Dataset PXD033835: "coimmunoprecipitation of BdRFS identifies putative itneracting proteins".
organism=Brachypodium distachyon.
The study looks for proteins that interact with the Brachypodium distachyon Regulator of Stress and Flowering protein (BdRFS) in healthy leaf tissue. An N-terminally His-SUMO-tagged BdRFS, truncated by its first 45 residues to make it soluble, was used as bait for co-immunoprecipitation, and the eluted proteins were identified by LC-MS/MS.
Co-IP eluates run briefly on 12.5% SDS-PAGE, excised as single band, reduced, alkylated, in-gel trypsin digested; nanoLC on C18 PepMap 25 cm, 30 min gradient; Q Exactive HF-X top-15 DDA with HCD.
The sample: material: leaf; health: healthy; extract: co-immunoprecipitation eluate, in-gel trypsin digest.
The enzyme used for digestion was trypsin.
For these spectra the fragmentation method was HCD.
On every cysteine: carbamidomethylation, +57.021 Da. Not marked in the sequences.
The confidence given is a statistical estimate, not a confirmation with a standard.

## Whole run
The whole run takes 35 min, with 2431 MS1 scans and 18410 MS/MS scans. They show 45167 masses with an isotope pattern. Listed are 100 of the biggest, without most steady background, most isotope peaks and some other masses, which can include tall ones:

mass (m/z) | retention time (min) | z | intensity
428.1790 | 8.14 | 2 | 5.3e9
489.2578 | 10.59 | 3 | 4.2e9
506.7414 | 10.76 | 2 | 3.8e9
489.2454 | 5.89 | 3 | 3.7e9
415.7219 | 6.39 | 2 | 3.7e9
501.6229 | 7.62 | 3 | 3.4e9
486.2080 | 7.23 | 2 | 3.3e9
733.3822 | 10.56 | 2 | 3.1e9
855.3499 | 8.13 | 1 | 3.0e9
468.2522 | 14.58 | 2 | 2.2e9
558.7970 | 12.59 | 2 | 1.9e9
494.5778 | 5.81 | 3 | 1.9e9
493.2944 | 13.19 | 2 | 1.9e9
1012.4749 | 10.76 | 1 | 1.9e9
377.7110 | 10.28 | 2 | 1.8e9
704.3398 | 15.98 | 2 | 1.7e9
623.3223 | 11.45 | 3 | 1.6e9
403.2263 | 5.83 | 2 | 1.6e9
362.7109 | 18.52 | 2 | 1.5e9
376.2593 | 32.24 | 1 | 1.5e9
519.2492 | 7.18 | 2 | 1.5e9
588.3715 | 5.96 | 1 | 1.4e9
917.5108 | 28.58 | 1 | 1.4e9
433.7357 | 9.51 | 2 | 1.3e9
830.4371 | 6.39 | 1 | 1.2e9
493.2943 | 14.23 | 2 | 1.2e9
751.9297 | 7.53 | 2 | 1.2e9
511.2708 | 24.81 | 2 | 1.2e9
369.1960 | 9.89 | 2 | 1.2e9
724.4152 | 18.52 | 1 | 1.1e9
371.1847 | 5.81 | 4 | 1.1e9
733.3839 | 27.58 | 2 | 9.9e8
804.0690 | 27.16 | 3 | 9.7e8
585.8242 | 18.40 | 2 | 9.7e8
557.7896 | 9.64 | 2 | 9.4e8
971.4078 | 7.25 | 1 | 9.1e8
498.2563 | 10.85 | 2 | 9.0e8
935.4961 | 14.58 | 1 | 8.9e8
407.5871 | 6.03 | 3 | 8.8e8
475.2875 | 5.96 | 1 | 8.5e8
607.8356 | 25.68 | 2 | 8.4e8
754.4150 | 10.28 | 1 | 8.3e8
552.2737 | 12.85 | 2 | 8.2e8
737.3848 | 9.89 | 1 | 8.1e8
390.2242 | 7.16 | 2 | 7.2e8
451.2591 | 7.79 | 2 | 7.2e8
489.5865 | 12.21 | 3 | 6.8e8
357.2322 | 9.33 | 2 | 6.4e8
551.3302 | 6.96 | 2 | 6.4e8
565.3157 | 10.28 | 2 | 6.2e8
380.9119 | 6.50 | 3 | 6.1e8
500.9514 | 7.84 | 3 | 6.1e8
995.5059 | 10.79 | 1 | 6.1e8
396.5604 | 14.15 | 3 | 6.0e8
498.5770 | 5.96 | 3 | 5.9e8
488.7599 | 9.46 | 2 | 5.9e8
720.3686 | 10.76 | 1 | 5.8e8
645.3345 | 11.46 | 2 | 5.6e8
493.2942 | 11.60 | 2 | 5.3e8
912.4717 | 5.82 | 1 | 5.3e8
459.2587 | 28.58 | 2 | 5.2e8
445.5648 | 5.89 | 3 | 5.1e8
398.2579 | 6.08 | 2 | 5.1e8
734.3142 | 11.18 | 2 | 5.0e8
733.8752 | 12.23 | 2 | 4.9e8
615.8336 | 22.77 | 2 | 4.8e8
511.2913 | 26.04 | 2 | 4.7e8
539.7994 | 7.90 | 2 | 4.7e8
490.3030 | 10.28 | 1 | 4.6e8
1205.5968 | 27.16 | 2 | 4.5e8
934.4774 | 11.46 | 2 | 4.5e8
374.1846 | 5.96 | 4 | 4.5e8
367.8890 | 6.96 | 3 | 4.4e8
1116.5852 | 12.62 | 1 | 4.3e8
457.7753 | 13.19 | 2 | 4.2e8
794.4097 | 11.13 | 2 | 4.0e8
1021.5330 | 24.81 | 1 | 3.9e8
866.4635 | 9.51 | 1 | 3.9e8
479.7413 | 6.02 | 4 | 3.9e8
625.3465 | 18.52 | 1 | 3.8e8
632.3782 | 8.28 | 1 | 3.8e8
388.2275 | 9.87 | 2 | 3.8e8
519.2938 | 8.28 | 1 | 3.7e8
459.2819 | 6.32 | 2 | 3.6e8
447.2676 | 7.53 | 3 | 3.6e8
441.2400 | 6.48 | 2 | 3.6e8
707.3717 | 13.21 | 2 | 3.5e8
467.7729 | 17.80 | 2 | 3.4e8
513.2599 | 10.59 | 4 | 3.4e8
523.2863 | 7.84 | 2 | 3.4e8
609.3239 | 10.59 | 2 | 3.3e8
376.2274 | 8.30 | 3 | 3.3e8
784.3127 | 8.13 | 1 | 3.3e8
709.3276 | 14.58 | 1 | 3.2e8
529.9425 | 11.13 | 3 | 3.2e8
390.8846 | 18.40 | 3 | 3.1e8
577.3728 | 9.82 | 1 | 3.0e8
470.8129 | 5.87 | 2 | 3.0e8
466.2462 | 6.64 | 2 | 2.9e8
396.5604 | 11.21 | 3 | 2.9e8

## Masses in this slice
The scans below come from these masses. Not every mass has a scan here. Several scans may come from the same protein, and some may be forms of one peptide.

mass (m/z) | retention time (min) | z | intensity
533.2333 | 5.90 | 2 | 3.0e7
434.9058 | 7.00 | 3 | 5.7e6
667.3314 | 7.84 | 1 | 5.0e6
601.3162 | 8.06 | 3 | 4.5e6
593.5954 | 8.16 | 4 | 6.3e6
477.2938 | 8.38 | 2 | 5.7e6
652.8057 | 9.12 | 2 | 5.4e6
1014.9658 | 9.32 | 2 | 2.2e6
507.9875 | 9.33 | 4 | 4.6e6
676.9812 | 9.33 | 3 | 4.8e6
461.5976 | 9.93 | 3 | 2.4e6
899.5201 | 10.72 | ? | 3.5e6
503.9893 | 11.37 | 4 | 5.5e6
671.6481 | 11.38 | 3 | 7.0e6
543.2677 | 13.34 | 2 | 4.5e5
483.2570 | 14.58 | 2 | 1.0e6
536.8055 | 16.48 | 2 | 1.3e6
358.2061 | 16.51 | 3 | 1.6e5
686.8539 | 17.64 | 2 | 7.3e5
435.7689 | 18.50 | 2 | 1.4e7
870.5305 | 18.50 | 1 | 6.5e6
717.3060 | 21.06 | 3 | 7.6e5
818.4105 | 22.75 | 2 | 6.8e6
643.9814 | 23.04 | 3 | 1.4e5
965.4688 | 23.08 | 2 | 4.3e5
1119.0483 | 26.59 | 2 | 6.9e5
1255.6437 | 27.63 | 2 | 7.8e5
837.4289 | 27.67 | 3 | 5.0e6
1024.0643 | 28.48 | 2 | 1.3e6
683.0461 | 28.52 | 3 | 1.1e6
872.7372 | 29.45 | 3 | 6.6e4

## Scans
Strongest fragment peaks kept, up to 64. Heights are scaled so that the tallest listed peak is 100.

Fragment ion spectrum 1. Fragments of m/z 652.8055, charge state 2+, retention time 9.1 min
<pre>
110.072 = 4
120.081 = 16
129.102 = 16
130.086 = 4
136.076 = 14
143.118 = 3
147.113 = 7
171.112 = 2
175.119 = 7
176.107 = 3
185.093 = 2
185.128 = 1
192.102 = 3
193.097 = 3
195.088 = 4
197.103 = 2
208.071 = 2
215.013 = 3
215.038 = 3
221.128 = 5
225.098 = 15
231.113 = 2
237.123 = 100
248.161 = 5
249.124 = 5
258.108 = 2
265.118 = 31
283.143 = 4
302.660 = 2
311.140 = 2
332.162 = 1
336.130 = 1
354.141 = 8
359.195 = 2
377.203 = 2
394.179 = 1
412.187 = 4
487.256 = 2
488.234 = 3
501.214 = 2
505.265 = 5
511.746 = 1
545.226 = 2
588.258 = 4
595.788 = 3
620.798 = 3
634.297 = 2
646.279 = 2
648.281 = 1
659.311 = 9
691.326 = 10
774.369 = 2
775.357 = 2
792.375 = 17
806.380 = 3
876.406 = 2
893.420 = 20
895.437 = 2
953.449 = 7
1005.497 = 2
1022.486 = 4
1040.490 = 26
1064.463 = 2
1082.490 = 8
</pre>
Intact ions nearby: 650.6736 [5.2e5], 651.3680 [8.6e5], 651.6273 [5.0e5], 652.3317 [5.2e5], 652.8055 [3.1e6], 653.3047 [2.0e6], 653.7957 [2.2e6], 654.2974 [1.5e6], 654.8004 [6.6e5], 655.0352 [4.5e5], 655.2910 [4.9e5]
Peptide: TYFTTGEQETK
Reliability: high
Protein: Obg-like ATPase 1 (LOC100824531, I1GMN0)
Marked peaks: y1 147.11, y2 248.16, y3 377.20, y4 505.27, y6 691.33, y7 792.38, y8 893.42, y9 1040.49, b2 265.12, b3 412.19, y1-H2O 129.10, y1-NH3 130.09, y3-H2O 359.20, y4-H2O 487.26, y4-NH3 488.23, y7-H2O 774.37, y9-H2O 1022.49, y9-H2O++ 511.75, b3-H2O 394.18, a2 237.12, FT-CO internal 221.13, FT-H2O internal 231.11, FT internal 249.12, EQ internal 258.11, YF-CO internal 283.14, YF internal 311.14, Imm-F 120.08, Imm-Y 136.08
Probable second peptide in the scan: SHEFFPGTNDR/2 at m/z 653.80, with y1 175.12, b2 225.10, b3 354.14, b5 648.28, y6 659.31, y7 806.38, y8 953.45, y9 1082.49

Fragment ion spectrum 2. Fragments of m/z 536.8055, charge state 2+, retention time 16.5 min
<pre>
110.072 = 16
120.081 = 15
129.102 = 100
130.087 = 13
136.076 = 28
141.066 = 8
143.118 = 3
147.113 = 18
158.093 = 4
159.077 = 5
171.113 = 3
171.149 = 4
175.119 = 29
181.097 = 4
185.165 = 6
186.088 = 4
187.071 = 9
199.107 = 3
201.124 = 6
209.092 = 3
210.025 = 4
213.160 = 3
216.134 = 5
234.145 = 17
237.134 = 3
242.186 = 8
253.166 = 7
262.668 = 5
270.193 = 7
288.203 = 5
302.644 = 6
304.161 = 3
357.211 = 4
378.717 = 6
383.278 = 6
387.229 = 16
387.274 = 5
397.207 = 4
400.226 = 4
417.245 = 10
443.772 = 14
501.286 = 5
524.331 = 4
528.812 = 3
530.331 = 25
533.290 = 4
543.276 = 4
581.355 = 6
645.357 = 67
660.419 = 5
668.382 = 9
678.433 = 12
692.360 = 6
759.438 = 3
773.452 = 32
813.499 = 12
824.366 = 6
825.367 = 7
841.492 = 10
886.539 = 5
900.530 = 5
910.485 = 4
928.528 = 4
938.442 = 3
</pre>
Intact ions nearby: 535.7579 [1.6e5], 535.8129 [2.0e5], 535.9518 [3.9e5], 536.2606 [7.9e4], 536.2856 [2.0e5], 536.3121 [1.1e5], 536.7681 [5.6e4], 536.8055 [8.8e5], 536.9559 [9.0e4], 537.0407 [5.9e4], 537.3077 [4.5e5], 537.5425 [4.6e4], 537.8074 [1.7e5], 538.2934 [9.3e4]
Peptide: ADIKDILER
Reliability: high
Protein: phosphoglucomutase (alpha-D-glucose-1,6-bisphosphate-dependent) (LOC100845876, I1GUT6)
Marked peaks: y1 175.12, y2 304.16, y3 417.25, y4 530.33, y5 645.36, y6 773.45, y6++ 387.23, y7 886.54, y7++ 443.77, y8++ 501.29, b2 187.07, b5 543.28, y1-NH3 158.09, y6-NH3++ 378.72, a2 159.08, DIK internal 357.21
Probable second peptide in the scan: ANYRDFGLSGHVLR/3 at m/z 535.62, with b2 186.09, y2 288.20, y3 387.27, y4 524.33, y5 581.36, y6 668.38, b7 824.37

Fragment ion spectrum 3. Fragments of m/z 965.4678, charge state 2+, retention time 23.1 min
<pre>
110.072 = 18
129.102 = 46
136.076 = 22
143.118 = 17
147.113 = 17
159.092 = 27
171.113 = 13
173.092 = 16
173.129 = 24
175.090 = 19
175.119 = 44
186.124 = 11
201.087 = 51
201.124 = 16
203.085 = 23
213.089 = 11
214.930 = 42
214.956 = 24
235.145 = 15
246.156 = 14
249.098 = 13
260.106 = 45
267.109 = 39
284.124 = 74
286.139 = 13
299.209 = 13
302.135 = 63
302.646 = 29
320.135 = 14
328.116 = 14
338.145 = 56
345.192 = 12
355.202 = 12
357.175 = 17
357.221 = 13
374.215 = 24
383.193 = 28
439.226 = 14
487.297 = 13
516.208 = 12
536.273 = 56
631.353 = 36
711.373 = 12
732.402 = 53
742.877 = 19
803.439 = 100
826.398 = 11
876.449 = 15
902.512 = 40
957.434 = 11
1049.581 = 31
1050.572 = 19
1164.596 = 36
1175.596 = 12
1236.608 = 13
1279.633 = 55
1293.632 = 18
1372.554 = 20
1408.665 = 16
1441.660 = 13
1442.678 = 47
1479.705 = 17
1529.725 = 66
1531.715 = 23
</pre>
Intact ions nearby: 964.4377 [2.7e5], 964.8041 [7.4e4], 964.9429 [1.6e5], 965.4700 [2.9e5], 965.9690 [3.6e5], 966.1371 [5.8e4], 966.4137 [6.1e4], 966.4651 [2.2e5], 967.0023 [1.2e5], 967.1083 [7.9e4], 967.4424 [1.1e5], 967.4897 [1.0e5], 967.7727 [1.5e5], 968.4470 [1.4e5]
Peptide: AETVSYDDFVATGSLGAAR
Reliability: high
Protein: Obg-like ATPase 1 (LOC100824531, I1GMN0)
Marked peaks: y1 175.12, y2 246.16, y4 374.22, y5 487.30, y7 631.35, y8 732.40, y9 803.44, y10 902.51, y11 1049.58, y12 1164.60, y13 1279.63, y14 1442.68, y15 1529.73, b2 201.09, b3 302.14, b3-H2O 284.12, b4-H2O 383.19, a2 173.09, VA-CO internal 143.12, VA internal 171.11, TV-CO internal 173.13, TV internal 201.12, Imm-Y 136.08

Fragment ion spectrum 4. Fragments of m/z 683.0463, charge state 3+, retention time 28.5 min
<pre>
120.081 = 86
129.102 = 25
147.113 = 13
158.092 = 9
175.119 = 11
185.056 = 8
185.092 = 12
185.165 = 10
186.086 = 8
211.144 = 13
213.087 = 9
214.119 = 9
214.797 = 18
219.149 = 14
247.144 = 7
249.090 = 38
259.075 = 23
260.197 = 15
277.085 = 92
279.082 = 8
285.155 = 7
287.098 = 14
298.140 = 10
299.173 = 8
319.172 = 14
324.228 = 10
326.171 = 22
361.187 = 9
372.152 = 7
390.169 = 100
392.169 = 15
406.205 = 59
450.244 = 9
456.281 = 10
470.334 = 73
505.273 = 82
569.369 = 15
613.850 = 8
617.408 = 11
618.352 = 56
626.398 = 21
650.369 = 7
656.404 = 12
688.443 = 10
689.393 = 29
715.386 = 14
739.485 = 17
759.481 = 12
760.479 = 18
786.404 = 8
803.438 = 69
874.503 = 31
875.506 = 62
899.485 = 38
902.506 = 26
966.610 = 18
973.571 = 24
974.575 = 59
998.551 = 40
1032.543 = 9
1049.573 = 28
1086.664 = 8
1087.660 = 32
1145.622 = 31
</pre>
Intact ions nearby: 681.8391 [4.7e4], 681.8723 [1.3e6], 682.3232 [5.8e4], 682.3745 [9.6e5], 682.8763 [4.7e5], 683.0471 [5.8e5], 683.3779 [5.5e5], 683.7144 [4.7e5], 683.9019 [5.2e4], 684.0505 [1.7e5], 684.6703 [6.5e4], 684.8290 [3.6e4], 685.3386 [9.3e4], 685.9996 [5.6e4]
Peptide: KLDVLSNEVFVNALVSSGR
Reliability: high
Protein: Fructose-1,6-bisphosphatase, cytosolic (LOC100821589, I1HTQ8)
Marked peaks: y1 175.12, y3 319.17, y4 406.21, y5 505.27, y6 618.35, y7 689.39, y8 803.44, y9 902.51, y10 1049.57, b4 456.28, b5 569.37, b6 656.40, b8 899.49, b8++ 450.24, b9 998.55, b10 1145.62, b13++ 715.39, y1-NH3 158.09, y8-NH3 786.40, y10-NH3 1032.54, NA internal 186.09, VN internal 214.12, VF-CO internal 219.15, VF internal 247.14, VNA internal 285.16, NAL internal 299.17, FVN internal 361.19, Imm-F 120.08

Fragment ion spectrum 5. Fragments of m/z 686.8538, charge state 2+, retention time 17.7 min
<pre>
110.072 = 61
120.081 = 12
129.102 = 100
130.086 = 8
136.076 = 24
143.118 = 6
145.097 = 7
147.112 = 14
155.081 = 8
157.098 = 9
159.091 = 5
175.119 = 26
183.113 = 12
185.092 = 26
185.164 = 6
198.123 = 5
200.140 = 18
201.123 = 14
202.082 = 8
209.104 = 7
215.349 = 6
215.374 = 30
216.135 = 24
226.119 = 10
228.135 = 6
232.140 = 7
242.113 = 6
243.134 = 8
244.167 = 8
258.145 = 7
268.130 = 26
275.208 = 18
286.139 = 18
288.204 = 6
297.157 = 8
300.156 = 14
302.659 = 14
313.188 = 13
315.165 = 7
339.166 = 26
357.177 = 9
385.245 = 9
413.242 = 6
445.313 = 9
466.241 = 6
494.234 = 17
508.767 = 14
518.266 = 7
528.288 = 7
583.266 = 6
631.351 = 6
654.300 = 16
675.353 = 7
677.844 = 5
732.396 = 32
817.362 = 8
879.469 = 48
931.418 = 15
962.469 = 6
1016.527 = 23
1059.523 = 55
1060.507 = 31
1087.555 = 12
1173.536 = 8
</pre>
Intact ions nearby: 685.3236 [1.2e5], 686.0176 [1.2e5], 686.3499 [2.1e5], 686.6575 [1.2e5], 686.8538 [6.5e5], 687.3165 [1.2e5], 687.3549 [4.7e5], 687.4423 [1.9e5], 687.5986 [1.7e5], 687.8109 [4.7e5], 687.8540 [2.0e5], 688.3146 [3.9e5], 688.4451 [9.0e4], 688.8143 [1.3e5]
Peptide: (ac)-AATAHFTLNTGAR
Reliability: high
Protein: NADP-dependent oxidoreductase domain-containing protein (LOC100822521, I1HTD2)
Marked peaks: y1 175.12, y5 518.27, y6 631.35, y7 732.40, y8 879.47, y9 1016.53, y9++ 508.77, y10 1087.56, b2 185.09, b3 286.14, b4 357.18, b5 494.23, b3-H2O 268.13, b4-H2O 339.17, a2 157.10, a3 258.15, a5 466.24, precursor-H2O++ 677.84, Imm-H 110.07, Imm-F 120.08
Probable second peptide in the scan: NSLENYAYNMR/2 at m/z 687.81, with b2 202.08, b3 315.17, y4 583.27, y5 654.30, y6 817.36, y9 1173.54

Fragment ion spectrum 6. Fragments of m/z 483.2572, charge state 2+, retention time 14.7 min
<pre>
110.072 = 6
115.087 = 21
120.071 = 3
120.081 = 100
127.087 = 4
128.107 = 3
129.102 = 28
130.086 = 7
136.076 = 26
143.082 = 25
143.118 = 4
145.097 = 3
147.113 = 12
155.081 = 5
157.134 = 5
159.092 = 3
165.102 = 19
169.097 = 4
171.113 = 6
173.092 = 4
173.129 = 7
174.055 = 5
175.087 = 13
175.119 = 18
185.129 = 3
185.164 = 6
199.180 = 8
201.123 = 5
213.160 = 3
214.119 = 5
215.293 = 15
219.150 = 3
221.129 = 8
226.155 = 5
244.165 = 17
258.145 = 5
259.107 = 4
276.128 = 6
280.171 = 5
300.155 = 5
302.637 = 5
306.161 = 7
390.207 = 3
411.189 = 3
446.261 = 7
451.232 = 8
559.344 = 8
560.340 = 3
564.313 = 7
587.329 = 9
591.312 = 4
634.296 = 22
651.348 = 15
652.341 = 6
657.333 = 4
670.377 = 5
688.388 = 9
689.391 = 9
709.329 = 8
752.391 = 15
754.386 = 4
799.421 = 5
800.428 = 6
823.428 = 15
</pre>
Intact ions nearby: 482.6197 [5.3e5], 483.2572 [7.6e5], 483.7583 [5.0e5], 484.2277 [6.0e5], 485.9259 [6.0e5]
Peptide: AAATSLFER
Reliability: high
Protein: acetylserotonin O-methyltransferase (LOC100846894, A0A0Q3K439)
Marked peaks: y1 175.12, y3 451.23, y4 564.31, y5 651.35, y6 752.39, y7 823.43, b2 143.08, b3 214.12, a2 115.09, Imm-F 120.08

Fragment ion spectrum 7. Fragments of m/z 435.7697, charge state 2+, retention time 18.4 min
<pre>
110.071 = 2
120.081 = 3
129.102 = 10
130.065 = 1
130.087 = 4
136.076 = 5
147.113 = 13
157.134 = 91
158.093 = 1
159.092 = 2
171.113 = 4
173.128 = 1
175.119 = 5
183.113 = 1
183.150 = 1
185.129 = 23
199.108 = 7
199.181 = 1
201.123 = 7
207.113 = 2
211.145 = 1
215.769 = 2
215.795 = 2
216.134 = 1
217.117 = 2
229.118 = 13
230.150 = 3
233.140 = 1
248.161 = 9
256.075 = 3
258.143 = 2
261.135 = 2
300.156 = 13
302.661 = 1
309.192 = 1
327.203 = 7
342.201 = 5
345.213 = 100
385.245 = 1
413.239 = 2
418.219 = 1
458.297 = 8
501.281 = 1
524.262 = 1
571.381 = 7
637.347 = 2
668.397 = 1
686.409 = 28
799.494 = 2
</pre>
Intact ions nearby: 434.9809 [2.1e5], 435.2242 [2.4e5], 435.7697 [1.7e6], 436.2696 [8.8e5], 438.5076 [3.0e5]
Peptide: ALDLIPTK
Reliability: high
Protein: Fructose-1,6-bisphosphatase, cytosolic (LOC100821589, I1HTQ8)
Marked peaks: y1 147.11, y2 248.16, y3 345.21, y4 458.30, y5 571.38, y6 686.41, y7 799.49, b2 185.13, b3 300.16, b4 413.24, y1-H2O 129.10, y1-NH3 130.09, y2-H2O 230.15, y3-H2O 327.20, y6-H2O 668.40, a2 157.13, a4 385.25, PT-CO internal 171.11, IP-CO internal 183.15, PT internal 199.11, LD-CO internal 201.12, IP internal 211.15, LD internal 229.12, LDL internal 342.20

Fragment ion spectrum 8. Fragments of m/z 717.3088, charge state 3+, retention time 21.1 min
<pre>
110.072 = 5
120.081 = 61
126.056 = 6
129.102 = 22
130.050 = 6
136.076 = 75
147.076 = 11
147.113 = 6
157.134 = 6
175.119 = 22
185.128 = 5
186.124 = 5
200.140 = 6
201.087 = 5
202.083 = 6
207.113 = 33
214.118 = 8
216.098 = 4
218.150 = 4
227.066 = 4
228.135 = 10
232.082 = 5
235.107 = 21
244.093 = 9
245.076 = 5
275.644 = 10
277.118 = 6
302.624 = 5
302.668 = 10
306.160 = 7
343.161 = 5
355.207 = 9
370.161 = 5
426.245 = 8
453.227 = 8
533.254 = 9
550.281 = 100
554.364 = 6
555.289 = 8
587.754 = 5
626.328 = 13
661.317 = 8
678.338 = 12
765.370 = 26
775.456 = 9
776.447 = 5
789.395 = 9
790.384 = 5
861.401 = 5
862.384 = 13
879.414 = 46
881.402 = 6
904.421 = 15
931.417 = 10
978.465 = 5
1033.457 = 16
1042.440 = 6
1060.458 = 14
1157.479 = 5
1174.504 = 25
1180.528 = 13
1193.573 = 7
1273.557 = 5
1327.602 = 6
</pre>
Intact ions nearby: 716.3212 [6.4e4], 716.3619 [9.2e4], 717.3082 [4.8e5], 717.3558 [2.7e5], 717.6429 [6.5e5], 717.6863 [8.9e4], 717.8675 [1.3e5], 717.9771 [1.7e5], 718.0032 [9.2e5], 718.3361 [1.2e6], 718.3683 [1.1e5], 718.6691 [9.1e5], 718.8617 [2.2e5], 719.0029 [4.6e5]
Peptide: YAEDQDTFFEDYAEAHAK
Reliability: high
Protein: L-ascorbate peroxidase (LOC100826086, I1ITX3)
Marked peaks: y1 147.11, y2 218.15, y3 355.21, y4 426.25, y5 555.29, y6 626.33, y7 789.40, y8 904.42, y9 1033.46, y10 1180.53, y11 1327.60, b2 235.11, y1-H2O 129.10, y2-H2O 200.14, a2 207.11, Imm-H 110.07, Imm-F 120.08, Imm-Y 136.08

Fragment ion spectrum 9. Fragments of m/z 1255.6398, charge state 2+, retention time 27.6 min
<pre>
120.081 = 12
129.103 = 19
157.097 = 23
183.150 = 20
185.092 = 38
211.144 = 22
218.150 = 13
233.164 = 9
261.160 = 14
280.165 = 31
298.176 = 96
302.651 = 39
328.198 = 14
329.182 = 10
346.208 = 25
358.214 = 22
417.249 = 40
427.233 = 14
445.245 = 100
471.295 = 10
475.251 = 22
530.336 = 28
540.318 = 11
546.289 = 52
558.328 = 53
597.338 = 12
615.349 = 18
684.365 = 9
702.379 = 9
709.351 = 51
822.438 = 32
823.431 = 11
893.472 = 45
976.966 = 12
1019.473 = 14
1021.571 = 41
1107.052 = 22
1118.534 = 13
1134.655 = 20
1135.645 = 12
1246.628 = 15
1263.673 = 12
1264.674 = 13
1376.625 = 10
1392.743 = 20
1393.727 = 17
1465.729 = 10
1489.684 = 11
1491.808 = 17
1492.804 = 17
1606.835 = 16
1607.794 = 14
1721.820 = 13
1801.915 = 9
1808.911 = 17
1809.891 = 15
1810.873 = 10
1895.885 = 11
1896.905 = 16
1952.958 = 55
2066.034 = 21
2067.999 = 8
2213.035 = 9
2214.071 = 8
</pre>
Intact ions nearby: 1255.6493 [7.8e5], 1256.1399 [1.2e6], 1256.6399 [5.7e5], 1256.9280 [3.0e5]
Peptide: SPIFLGSSDDVEEIKALYAEQAK
Reliability: high
Protein: Fructose-1,6-bisphosphatase, cytosolic (LOC100821589, I1HTQ8)
Marked peaks: y2 218.15, y3 346.21, y4 475.25, y5 546.29, y6 709.35, y7 822.44, y8 893.47, y9 1021.57, y10 1134.66, y12 1392.74, y13 1491.81, y14 1606.84, y16 1808.91, y18 1952.96, y18++ 976.97, y19 2066.03, y20++ 1107.05, b2 185.09, b3 298.18, b4 445.25, b5 558.33, b6 615.35, b7 702.38, b10 1019.47, b11 1118.53, b13 1376.63, b17 1801.92, y1-H2O 129.10, y3-H2O 328.20, y3-NH3 329.18, b3-H2O 280.17, b4-H2O 427.23, b5-H2O 540.32, b6-H2O 597.34, b7-H2O 684.37, a2 157.10, a4 417.25, a5 530.34, precursor-H2O++ 1246.63, PI-CO internal 183.15, PI internal 211.14, IF-CO internal 233.16, IF internal 261.16, PIF internal 358.21, PIFL internal 471.30, Imm-F 120.08, y13 isotope 1492.80

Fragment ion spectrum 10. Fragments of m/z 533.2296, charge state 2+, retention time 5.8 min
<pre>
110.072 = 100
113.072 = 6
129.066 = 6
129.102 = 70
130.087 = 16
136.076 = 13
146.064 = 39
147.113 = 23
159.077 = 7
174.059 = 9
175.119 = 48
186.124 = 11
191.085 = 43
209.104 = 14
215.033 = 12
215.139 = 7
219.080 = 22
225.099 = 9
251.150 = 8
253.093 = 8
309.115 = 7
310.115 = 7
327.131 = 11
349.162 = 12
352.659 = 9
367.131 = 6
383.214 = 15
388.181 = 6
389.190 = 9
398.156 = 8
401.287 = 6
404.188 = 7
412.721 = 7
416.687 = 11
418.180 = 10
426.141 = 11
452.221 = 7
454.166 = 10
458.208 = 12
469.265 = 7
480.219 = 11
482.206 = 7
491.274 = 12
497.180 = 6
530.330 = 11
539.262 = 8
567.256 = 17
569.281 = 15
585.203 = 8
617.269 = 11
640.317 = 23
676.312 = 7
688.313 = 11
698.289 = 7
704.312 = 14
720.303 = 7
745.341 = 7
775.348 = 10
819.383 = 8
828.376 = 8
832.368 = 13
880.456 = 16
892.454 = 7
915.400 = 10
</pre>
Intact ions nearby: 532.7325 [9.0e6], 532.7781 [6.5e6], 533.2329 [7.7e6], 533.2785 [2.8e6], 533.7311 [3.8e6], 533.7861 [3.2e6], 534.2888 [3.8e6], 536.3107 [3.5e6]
Peptide: (ac)-MDHAADAHR
Reliability: high
Protein: Fructose-1,6-bisphosphatase, cytosolic (LOC100821589, I1HTQ8)
Marked peaks: y1 175.12, y3 383.21, y5 569.28, y6 640.32, y7++ 389.19, b1 174.06, b3 426.14, b4 497.18, a1 146.06, Imm-H 110.07

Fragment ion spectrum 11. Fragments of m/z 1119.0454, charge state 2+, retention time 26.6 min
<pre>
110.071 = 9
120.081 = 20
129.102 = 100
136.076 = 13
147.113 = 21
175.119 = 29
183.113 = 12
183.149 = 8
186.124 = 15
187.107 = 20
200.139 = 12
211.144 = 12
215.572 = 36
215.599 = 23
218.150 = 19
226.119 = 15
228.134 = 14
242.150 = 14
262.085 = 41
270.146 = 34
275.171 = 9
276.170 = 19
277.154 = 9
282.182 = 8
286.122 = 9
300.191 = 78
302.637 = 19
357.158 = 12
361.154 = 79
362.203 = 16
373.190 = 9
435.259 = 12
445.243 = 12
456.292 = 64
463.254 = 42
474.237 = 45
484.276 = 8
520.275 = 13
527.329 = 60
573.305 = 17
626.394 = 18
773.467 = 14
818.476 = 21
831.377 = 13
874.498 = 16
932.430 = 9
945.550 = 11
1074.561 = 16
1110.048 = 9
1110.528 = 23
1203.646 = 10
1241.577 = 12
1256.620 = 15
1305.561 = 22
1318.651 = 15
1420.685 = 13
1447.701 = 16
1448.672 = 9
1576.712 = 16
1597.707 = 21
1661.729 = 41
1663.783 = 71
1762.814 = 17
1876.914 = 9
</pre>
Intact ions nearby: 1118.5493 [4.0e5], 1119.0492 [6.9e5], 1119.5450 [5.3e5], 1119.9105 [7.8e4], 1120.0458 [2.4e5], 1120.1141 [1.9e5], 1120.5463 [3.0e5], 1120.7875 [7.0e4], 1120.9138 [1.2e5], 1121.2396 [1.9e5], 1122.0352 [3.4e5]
Peptide: TCVLVSEEDEEATFVAPALR with an M+1 precursor
Reliability: high
Protein: Fructose-1,6-bisphosphatase, cytosolic (LOC100821589, I1HTQ8)
Marked peaks: y1 175.12, y4 456.29, y5 527.33, y6 626.39, y7 773.47, y9 945.55, y11 1203.65, y12 1318.65, y13 1447.70, y15 1663.78, b2 262.09, b3 361.15, b4 474.24, b5 573.31, PAL internal 282.18, LVS internal 300.19, CVL internal 373.19, Imm-F 120.08

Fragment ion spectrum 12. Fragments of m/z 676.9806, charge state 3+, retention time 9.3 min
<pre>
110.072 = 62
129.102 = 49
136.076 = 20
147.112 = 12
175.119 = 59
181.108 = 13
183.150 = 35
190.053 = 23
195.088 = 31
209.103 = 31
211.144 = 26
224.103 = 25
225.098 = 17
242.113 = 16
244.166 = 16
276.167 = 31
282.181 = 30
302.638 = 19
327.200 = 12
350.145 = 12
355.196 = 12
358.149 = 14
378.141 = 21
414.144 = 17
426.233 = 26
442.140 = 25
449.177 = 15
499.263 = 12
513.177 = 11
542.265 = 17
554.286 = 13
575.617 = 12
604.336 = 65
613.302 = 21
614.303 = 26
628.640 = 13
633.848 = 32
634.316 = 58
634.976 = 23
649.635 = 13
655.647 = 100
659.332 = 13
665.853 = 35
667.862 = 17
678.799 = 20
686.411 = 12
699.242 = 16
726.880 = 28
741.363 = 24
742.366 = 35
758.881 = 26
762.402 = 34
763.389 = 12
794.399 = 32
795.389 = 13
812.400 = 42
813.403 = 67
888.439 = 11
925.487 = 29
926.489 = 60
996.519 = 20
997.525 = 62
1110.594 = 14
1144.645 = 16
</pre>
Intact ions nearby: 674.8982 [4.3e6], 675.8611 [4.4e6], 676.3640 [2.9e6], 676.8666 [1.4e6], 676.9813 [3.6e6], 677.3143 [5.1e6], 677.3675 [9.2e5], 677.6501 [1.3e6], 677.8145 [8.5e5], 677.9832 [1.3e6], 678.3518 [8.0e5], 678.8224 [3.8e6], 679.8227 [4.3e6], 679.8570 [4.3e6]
Peptide: (ac)-M(ox)DHAADAHRTDLM(ox)TITR
Reliability: fairly high
Protein: Fructose-1,6-bisphosphatase, cytosolic (LOC100821589, I1HTQ8)
Marked peaks: y1 175.12, y2 276.17, y11++ 665.85, y13++ 758.88, y14++ 794.40, b1 190.05, b3 442.14, b4 513.18, b6 699.24, y11-CH4SO++ 633.85, y13-CH4SO++ 726.88, y14-CH4SO++ 762.40, b3-CH4SO 378.14, b4-CH4SO 449.18, a3 414.14, precursor-CH4SO+++ 655.65, Imm-H 110.07
Probable second peptide in the scan: GSPLALAQAHETR/2 at m/z 675.86, with b3 242.11, b4 355.20, b5 426.23, y4 542.27, y5 613.30, y6 741.36, y7 812.40, y8 925.49, y9 996.52

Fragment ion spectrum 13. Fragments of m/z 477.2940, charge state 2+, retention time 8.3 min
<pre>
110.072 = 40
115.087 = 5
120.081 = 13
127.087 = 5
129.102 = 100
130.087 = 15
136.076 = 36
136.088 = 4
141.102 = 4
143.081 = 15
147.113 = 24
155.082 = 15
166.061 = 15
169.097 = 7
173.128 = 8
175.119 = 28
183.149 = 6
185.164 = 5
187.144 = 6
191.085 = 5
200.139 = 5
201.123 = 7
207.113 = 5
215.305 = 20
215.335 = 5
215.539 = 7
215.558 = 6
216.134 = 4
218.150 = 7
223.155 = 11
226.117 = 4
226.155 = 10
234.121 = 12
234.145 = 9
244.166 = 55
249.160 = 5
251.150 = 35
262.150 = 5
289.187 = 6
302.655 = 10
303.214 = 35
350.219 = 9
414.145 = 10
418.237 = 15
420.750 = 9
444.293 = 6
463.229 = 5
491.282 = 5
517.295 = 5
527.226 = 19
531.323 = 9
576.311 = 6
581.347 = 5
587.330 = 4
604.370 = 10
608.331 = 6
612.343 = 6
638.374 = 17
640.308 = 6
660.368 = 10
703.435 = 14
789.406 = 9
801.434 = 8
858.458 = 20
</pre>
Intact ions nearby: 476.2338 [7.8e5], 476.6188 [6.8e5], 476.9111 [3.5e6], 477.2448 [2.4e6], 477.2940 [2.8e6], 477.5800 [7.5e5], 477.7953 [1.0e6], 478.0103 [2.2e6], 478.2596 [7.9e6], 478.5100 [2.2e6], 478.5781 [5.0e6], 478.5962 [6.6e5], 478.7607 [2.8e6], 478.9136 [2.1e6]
Peptide: LHVLSGLSK
Reliability: high
Protein: Obg-like ATPase 1 (LOC100824531, I1GMN0)
Marked peaks: y1 147.11, y2 234.15, y5 491.28, y6 604.37, y7 703.44, y8++ 420.75, b2 251.15, b3 350.22, y1-H2O 129.10, y1-NH3 130.09, y2-H2O 216.13, a2 223.16, Imm-H 110.07

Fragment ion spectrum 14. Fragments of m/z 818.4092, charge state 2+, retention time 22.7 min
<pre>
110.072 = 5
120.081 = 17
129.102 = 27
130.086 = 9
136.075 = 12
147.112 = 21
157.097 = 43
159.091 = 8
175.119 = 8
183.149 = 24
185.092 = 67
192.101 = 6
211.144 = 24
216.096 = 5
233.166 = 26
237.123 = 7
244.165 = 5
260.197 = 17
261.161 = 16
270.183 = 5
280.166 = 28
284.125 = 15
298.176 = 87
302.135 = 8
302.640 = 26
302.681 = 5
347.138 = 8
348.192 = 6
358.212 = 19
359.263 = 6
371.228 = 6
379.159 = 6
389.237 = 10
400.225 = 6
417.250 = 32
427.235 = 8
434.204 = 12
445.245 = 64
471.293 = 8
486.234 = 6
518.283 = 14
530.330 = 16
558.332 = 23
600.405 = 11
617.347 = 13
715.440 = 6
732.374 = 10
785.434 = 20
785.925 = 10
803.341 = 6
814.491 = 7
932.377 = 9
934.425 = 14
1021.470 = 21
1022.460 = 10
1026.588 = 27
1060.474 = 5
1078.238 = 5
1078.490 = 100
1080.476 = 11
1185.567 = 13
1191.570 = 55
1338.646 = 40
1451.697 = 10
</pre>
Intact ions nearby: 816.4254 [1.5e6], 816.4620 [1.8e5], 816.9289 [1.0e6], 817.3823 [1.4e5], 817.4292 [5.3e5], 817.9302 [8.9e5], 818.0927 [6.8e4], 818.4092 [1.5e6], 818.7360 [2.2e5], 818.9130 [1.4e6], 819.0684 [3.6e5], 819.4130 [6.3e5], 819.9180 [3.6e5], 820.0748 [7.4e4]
Against scan 9, this peptide measures about 874.46 Da lighter. Shared peaks include scan 9's b2, b3, b4 and b5. Moved by the same mass: scan 9's y9 to 147.11 (y1 here), y10 to 260.20 (y2 here), y12 to 518.28 (y4 here), y13 to 617.35 (y5 here), y14 to 732.37 (y6 here).
Peptide: SPIFLGSSDDVEEIK
Reliability: high
Protein: Fructose-1,6-bisphosphatase, cytosolic (LOC100821589, I1HTQ8)
Marked peaks: y1 147.11, y2 260.20, y3 389.24, y4 518.28, y5 617.35, y6 732.37, y8 934.43, y9 1021.47, y10 1078.49, y11 1191.57, y12 1338.65, b2 185.09, b3 298.18, b4 445.25, b5 558.33, y1-H2O 129.10, y1-NH3 130.09, y3-H2O 371.23, y10-H2O 1060.47, b3-H2O 280.17, b4-H2O 427.24, a2 157.10, a3 270.18, a4 417.25, a5 530.33, PI-CO internal 183.15, PI internal 211.14, IF-CO internal 233.17, IF internal 261.16, PIF internal 358.21, PIFL internal 471.29, Imm-F 120.08

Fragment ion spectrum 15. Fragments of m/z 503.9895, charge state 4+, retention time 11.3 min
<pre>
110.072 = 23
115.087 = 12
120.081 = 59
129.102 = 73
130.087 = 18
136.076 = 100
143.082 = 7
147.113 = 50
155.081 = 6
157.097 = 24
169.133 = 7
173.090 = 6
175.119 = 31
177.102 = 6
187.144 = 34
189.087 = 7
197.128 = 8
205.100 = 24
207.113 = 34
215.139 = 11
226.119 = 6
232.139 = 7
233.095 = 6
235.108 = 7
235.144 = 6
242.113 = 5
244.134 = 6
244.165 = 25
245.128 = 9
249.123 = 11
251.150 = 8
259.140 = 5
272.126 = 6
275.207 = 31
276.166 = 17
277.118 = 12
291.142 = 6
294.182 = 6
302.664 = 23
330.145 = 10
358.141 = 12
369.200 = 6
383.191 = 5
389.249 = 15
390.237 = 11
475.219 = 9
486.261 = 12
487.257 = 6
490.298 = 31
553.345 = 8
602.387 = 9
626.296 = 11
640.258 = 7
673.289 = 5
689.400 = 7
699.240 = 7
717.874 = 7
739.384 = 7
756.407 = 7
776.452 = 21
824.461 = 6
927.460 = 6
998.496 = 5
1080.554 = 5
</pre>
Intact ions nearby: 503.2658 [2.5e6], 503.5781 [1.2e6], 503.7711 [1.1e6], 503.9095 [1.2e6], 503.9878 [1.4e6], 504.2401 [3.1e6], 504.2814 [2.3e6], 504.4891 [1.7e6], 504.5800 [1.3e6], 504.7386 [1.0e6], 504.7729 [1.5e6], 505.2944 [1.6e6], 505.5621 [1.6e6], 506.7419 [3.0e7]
Against scan 12, the neutral mass is about 15.99 Da lighter. Shared peaks include that scan's b6, y1 and y2.
Peptide: (ac)-M(ox)DHAADAHRTDLMTITR
Reliability: medium
Alternative assignments: (ac)-MDHAADAHRTDLM(ox)TITR (very low)
Protein: Fructose-1,6-bisphosphatase, cytosolic (LOC100821589, I1HTQ8)
Marked peaks, assuming the first: y1 175.12, y2 276.17, y3 389.25, y4 490.30, b6 699.24, b11++ 640.26, y2-NH3 259.14, Imm-H 110.07

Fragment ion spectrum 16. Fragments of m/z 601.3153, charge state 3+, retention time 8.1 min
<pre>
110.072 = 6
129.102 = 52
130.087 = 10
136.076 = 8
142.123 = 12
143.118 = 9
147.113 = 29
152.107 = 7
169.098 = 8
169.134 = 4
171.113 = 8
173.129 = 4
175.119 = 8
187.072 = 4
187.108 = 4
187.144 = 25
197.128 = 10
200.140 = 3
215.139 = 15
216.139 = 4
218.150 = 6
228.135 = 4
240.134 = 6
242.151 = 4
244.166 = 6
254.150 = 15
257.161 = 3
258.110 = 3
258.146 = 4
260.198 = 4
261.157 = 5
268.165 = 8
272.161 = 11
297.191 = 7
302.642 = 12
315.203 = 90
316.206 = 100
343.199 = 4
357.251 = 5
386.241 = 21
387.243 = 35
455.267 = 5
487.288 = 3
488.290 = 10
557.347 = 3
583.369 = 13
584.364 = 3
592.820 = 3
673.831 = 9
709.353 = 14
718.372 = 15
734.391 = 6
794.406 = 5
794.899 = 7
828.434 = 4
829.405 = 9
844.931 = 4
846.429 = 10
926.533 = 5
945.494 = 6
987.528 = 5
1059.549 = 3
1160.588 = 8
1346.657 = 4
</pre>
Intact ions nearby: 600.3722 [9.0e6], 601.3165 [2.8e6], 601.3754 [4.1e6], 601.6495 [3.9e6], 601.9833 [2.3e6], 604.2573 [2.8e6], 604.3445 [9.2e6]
Peptide: LTGLAGETNVQGEEQKK
Reliability: high
Protein: Fructose-1,6-bisphosphatase, cytosolic (LOC100821589, I1HTQ8)
Marked peaks: y1 147.11, y6 718.37, y7 846.43, y8 945.49, y9 1059.55, y10 1160.59, y12 1346.66, y12++ 673.83, y13++ 709.35, y15++ 794.41, y16++ 844.93, b2 215.14, b3 272.16, y1-H2O 129.10, y1-NH3 130.09, y3-NH3 386.24, y4-NH3++ 258.15, y7-H2O 828.43, y7-NH3 829.41, b2-H2O 197.13, b3-H2O 254.15, a2 187.14, a3 244.17, GLA internal 242.15, AGE internal 258.11, TGLA internal 343.20

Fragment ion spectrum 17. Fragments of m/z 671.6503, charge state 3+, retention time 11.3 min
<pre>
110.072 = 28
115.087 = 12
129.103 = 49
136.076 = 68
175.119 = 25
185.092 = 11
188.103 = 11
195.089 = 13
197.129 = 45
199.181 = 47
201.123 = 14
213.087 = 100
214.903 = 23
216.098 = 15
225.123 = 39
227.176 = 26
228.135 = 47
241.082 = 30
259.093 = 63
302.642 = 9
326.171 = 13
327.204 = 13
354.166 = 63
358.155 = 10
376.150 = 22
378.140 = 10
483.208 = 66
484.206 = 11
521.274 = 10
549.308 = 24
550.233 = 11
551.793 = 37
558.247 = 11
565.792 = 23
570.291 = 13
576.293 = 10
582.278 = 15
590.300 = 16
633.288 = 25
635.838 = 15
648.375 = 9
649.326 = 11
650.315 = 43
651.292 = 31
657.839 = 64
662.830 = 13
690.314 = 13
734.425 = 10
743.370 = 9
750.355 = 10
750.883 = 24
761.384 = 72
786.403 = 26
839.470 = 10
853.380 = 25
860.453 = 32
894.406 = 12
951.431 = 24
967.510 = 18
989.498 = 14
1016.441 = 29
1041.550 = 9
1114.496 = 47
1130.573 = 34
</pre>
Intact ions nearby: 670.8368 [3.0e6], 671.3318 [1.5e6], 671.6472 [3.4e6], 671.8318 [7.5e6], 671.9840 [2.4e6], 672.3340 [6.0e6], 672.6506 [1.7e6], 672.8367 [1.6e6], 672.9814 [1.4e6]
Relative to scan 12, this peptide measures about 15.99 Da lighter. The peaks in common include scan 12's y1. Shifted by that mass, divided by the ion's charge: scan 12's y13++ to 750.88, y14++ to 786.40.
Peptide: (ac)-M(ox)DHAADAHRTDLMTITR
Reliability: fairly high
Protein: Fructose-1,6-bisphosphatase, cytosolic (LOC100821589, I1HTQ8)
Marked peaks: y1 175.12, y6 734.43, y13++ 750.88, y14++ 786.40, y15+++ 570.29, b2-CH4SO 241.08, b3-CH4SO 378.14, precursor-CH4SO+++ 650.32, Imm-H 110.07
Probable second peptide in the scan: IIYGGSVTGASCR/2 at m/z 670.84, with b2 227.18, y6 651.29, y7 750.36, y9 894.41, y10 951.43, y11 1114.50

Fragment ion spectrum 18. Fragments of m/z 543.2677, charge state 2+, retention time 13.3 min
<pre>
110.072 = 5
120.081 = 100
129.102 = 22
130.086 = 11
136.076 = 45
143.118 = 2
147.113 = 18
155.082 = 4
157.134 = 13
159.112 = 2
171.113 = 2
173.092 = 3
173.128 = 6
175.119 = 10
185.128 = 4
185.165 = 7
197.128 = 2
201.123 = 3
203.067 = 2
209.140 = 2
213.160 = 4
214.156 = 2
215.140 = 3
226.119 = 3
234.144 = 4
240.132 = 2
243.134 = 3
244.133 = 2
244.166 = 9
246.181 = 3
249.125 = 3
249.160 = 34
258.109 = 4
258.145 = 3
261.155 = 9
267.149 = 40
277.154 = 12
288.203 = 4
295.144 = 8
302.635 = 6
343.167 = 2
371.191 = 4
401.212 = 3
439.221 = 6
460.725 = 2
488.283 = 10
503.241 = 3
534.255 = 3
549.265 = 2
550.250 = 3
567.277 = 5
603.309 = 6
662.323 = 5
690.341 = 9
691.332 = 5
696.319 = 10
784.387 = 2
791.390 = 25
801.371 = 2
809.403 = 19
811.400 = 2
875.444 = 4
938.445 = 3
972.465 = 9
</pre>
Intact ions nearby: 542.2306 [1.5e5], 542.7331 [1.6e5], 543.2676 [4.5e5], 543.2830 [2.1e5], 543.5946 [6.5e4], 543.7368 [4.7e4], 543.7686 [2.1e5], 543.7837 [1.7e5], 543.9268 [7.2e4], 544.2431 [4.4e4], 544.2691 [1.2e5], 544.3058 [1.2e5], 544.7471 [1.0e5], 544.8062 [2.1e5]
Peptide: FFTSDGGLNK
Reliability: high
Protein: phosphoglucomutase (alpha-D-glucose-1,6-bisphosphate-dependent) (LOC100845876, I1GUT6)
Marked peaks: y1 147.11, y2 261.16, y5 488.28, y6 603.31, y7 690.34, y8 791.39, b2 295.14, y1-H2O 129.10, y1-NH3 130.09, y9-H2O++ 460.73, a2 267.15, GL-CO internal 143.12, GL internal 171.11, SD internal 203.07, FT internal 249.13, Imm-F 120.08

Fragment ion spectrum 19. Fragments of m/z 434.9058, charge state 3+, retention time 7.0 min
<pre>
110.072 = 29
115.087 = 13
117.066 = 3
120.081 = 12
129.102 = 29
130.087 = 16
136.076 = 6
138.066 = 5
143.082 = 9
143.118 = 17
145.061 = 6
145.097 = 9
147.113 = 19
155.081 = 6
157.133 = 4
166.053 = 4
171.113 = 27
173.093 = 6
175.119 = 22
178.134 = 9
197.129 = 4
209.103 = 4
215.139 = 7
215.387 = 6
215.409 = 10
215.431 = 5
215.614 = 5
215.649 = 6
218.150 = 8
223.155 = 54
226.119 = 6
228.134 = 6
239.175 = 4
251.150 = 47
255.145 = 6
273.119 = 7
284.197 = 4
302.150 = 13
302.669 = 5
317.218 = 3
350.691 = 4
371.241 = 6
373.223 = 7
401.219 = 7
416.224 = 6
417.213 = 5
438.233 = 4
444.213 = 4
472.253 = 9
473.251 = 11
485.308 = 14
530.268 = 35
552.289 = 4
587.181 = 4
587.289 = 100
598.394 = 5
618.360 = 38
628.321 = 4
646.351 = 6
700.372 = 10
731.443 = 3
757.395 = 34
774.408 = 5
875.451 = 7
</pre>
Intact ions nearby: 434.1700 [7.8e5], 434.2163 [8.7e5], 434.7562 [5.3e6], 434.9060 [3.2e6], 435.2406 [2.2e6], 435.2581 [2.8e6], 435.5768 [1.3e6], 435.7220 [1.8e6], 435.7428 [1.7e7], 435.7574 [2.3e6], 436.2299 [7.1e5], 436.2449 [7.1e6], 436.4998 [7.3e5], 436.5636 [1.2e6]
Peptide: unidentified

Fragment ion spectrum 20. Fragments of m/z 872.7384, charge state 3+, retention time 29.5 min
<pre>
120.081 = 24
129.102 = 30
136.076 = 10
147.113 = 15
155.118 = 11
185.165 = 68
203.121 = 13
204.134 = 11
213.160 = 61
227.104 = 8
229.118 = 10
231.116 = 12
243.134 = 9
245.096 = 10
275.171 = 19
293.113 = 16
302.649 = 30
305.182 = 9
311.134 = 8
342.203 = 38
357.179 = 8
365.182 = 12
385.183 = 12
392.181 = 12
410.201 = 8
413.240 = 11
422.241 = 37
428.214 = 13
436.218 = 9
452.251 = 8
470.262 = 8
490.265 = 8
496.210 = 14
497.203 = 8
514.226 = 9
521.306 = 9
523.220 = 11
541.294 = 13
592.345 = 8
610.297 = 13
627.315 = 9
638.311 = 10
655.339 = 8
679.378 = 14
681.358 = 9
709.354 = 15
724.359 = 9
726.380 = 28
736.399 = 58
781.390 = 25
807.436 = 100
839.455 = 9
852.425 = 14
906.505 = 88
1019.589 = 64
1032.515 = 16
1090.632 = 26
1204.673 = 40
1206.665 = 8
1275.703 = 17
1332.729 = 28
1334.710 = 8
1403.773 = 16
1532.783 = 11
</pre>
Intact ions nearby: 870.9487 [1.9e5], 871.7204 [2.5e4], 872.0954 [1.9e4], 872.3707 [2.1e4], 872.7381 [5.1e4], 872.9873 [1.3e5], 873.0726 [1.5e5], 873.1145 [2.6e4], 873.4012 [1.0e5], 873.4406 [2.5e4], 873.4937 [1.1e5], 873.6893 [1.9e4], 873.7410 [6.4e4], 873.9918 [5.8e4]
Peptide: VMYEVFPM(ox)SFLM(ox)EQAGGQSFTGK
Reliability: fairly high
Protein: Fructose-1,6-bisphosphatase, cytosolic (LOC100821589, I1HTQ8)
Marked peaks: y1 147.11, y2 204.13, y3 305.18, y4 452.25, y7 724.36, y8 781.39, y9 852.43, b2 231.12, b4 523.22, y1-H2O 129.10, a2 203.12, Imm-F 120.08, Imm-Y 136.08

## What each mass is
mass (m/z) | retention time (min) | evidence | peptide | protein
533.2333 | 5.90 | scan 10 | (ac)-MDHAADAHR | Fructose-1,6-bisphosphatase, cytosolic (I1HTQ8)
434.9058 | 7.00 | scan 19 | unknown | -
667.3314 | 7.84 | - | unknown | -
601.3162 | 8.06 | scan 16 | LTGLAGETNVQGEEQKK | Fructose-1,6-bisphosphatase, cytosolic (I1HTQ8)
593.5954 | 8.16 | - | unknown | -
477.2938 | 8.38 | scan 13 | LHVLSGLSK | Obg-like ATPase 1 (I1GMN0)
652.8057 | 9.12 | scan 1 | TYFTTGEQETK | Obg-like ATPase 1 (I1GMN0)
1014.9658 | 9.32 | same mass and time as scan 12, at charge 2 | (ac)-M(ox)DHAADAHRTDLM(ox)TITR | Fructose-1,6-bisphosphatase, cytosolic (I1HTQ8)
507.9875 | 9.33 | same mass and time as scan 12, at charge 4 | (ac)-M(ox)DHAADAHRTDLM(ox)TITR | Fructose-1,6-bisphosphatase, cytosolic (I1HTQ8)
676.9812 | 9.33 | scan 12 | (ac)-M(ox)DHAADAHRTDLM(ox)TITR | Fructose-1,6-bisphosphatase, cytosolic (I1HTQ8)
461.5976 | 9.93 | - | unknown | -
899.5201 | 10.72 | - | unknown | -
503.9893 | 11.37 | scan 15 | (ac)-M(ox)DHAADAHRTDLMTITR (site uncertain) | Fructose-1,6-bisphosphatase, cytosolic (I1HTQ8)
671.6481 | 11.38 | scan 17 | (ac)-M(ox)DHAADAHRTDLMTITR | Fructose-1,6-bisphosphatase, cytosolic (I1HTQ8)
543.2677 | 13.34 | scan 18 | FFTSDGGLNK | phosphoglucomutase (alpha-D-glucose-1,6-bisphosphate-dependent) (I1GUT6)
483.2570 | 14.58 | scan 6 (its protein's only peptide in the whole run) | AAATSLFER | acetylserotonin O-methyltransferase (A0A0Q3K439) (rests on one peptide)
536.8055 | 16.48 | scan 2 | ADIKDILER | phosphoglucomutase (alpha-D-glucose-1,6-bisphosphate-dependent) (I1GUT6)
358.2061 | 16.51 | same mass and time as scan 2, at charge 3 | ADIKDILER | phosphoglucomutase (alpha-D-glucose-1,6-bisphosphate-dependent) (I1GUT6)
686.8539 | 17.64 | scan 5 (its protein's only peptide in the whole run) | (ac)-AATAHFTLNTGAR | NADP-dependent oxidoreductase domain-containing protein (I1HTD2) (rests on one peptide)
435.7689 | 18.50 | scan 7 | ALDLIPTK | Fructose-1,6-bisphosphatase, cytosolic (I1HTQ8)
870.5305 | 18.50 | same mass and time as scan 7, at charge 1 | ALDLIPTK | Fructose-1,6-bisphosphatase, cytosolic (I1HTQ8)
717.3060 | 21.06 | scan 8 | YAEDQDTFFEDYAEAHAK | L-ascorbate peroxidase (I1ITX3)
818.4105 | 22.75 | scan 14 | SPIFLGSSDDVEEIK | Fructose-1,6-bisphosphatase, cytosolic (I1HTQ8)
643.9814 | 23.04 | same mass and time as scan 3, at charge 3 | AETVSYDDFVATGSLGAAR | Obg-like ATPase 1 (I1GMN0)
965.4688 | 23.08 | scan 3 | AETVSYDDFVATGSLGAAR | Obg-like ATPase 1 (I1GMN0)
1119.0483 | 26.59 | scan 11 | TCVLVSEEDEEATFVAPALR with an M+1 precursor | Fructose-1,6-bisphosphatase, cytosolic (I1HTQ8)
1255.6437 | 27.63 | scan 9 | SPIFLGSSDDVEEIKALYAEQAK | Fructose-1,6-bisphosphatase, cytosolic (I1HTQ8)
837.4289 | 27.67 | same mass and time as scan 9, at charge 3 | SPIFLGSSDDVEEIKALYAEQAK | Fructose-1,6-bisphosphatase, cytosolic (I1HTQ8)
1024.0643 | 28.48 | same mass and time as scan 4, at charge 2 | KLDVLSNEVFVNALVSSGR | Fructose-1,6-bisphosphatase, cytosolic (I1HTQ8)
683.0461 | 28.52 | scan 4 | KLDVLSNEVFVNALVSSGR | Fructose-1,6-bisphosphatase, cytosolic (I1HTQ8)
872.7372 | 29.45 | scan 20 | VMYEVFPM(ox)SFLM(ox)EQAGGQSFTGK | Fructose-1,6-bisphosphatase, cytosolic (I1HTQ8)

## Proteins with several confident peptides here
- Scans 1, 3 and 13: 3 peptides of Obg-like ATPase 1 (LOC100824531, I1GMN0). These scans cover residues 112-120, 348-358 and 386-404 of its 430 residues.
- Scans 2 and 18: 2 peptides of phosphoglucomutase (alpha-D-glucose-1,6-bisphosphate-dependent) (LOC100845876, I1GUT6). These scans cover residues 146-164 of its 539 residues.
- Scans 4, 7, 9, 10, 11, 12, 14, 15, 16, 17 and 20: 9 peptides of Fructose-1,6-bisphosphatase, cytosolic (LOC100821589, I1HTQ8). These scans cover residues 1-17, 59-113, 280-302, 305-312 and 317-339 of its 343 residues.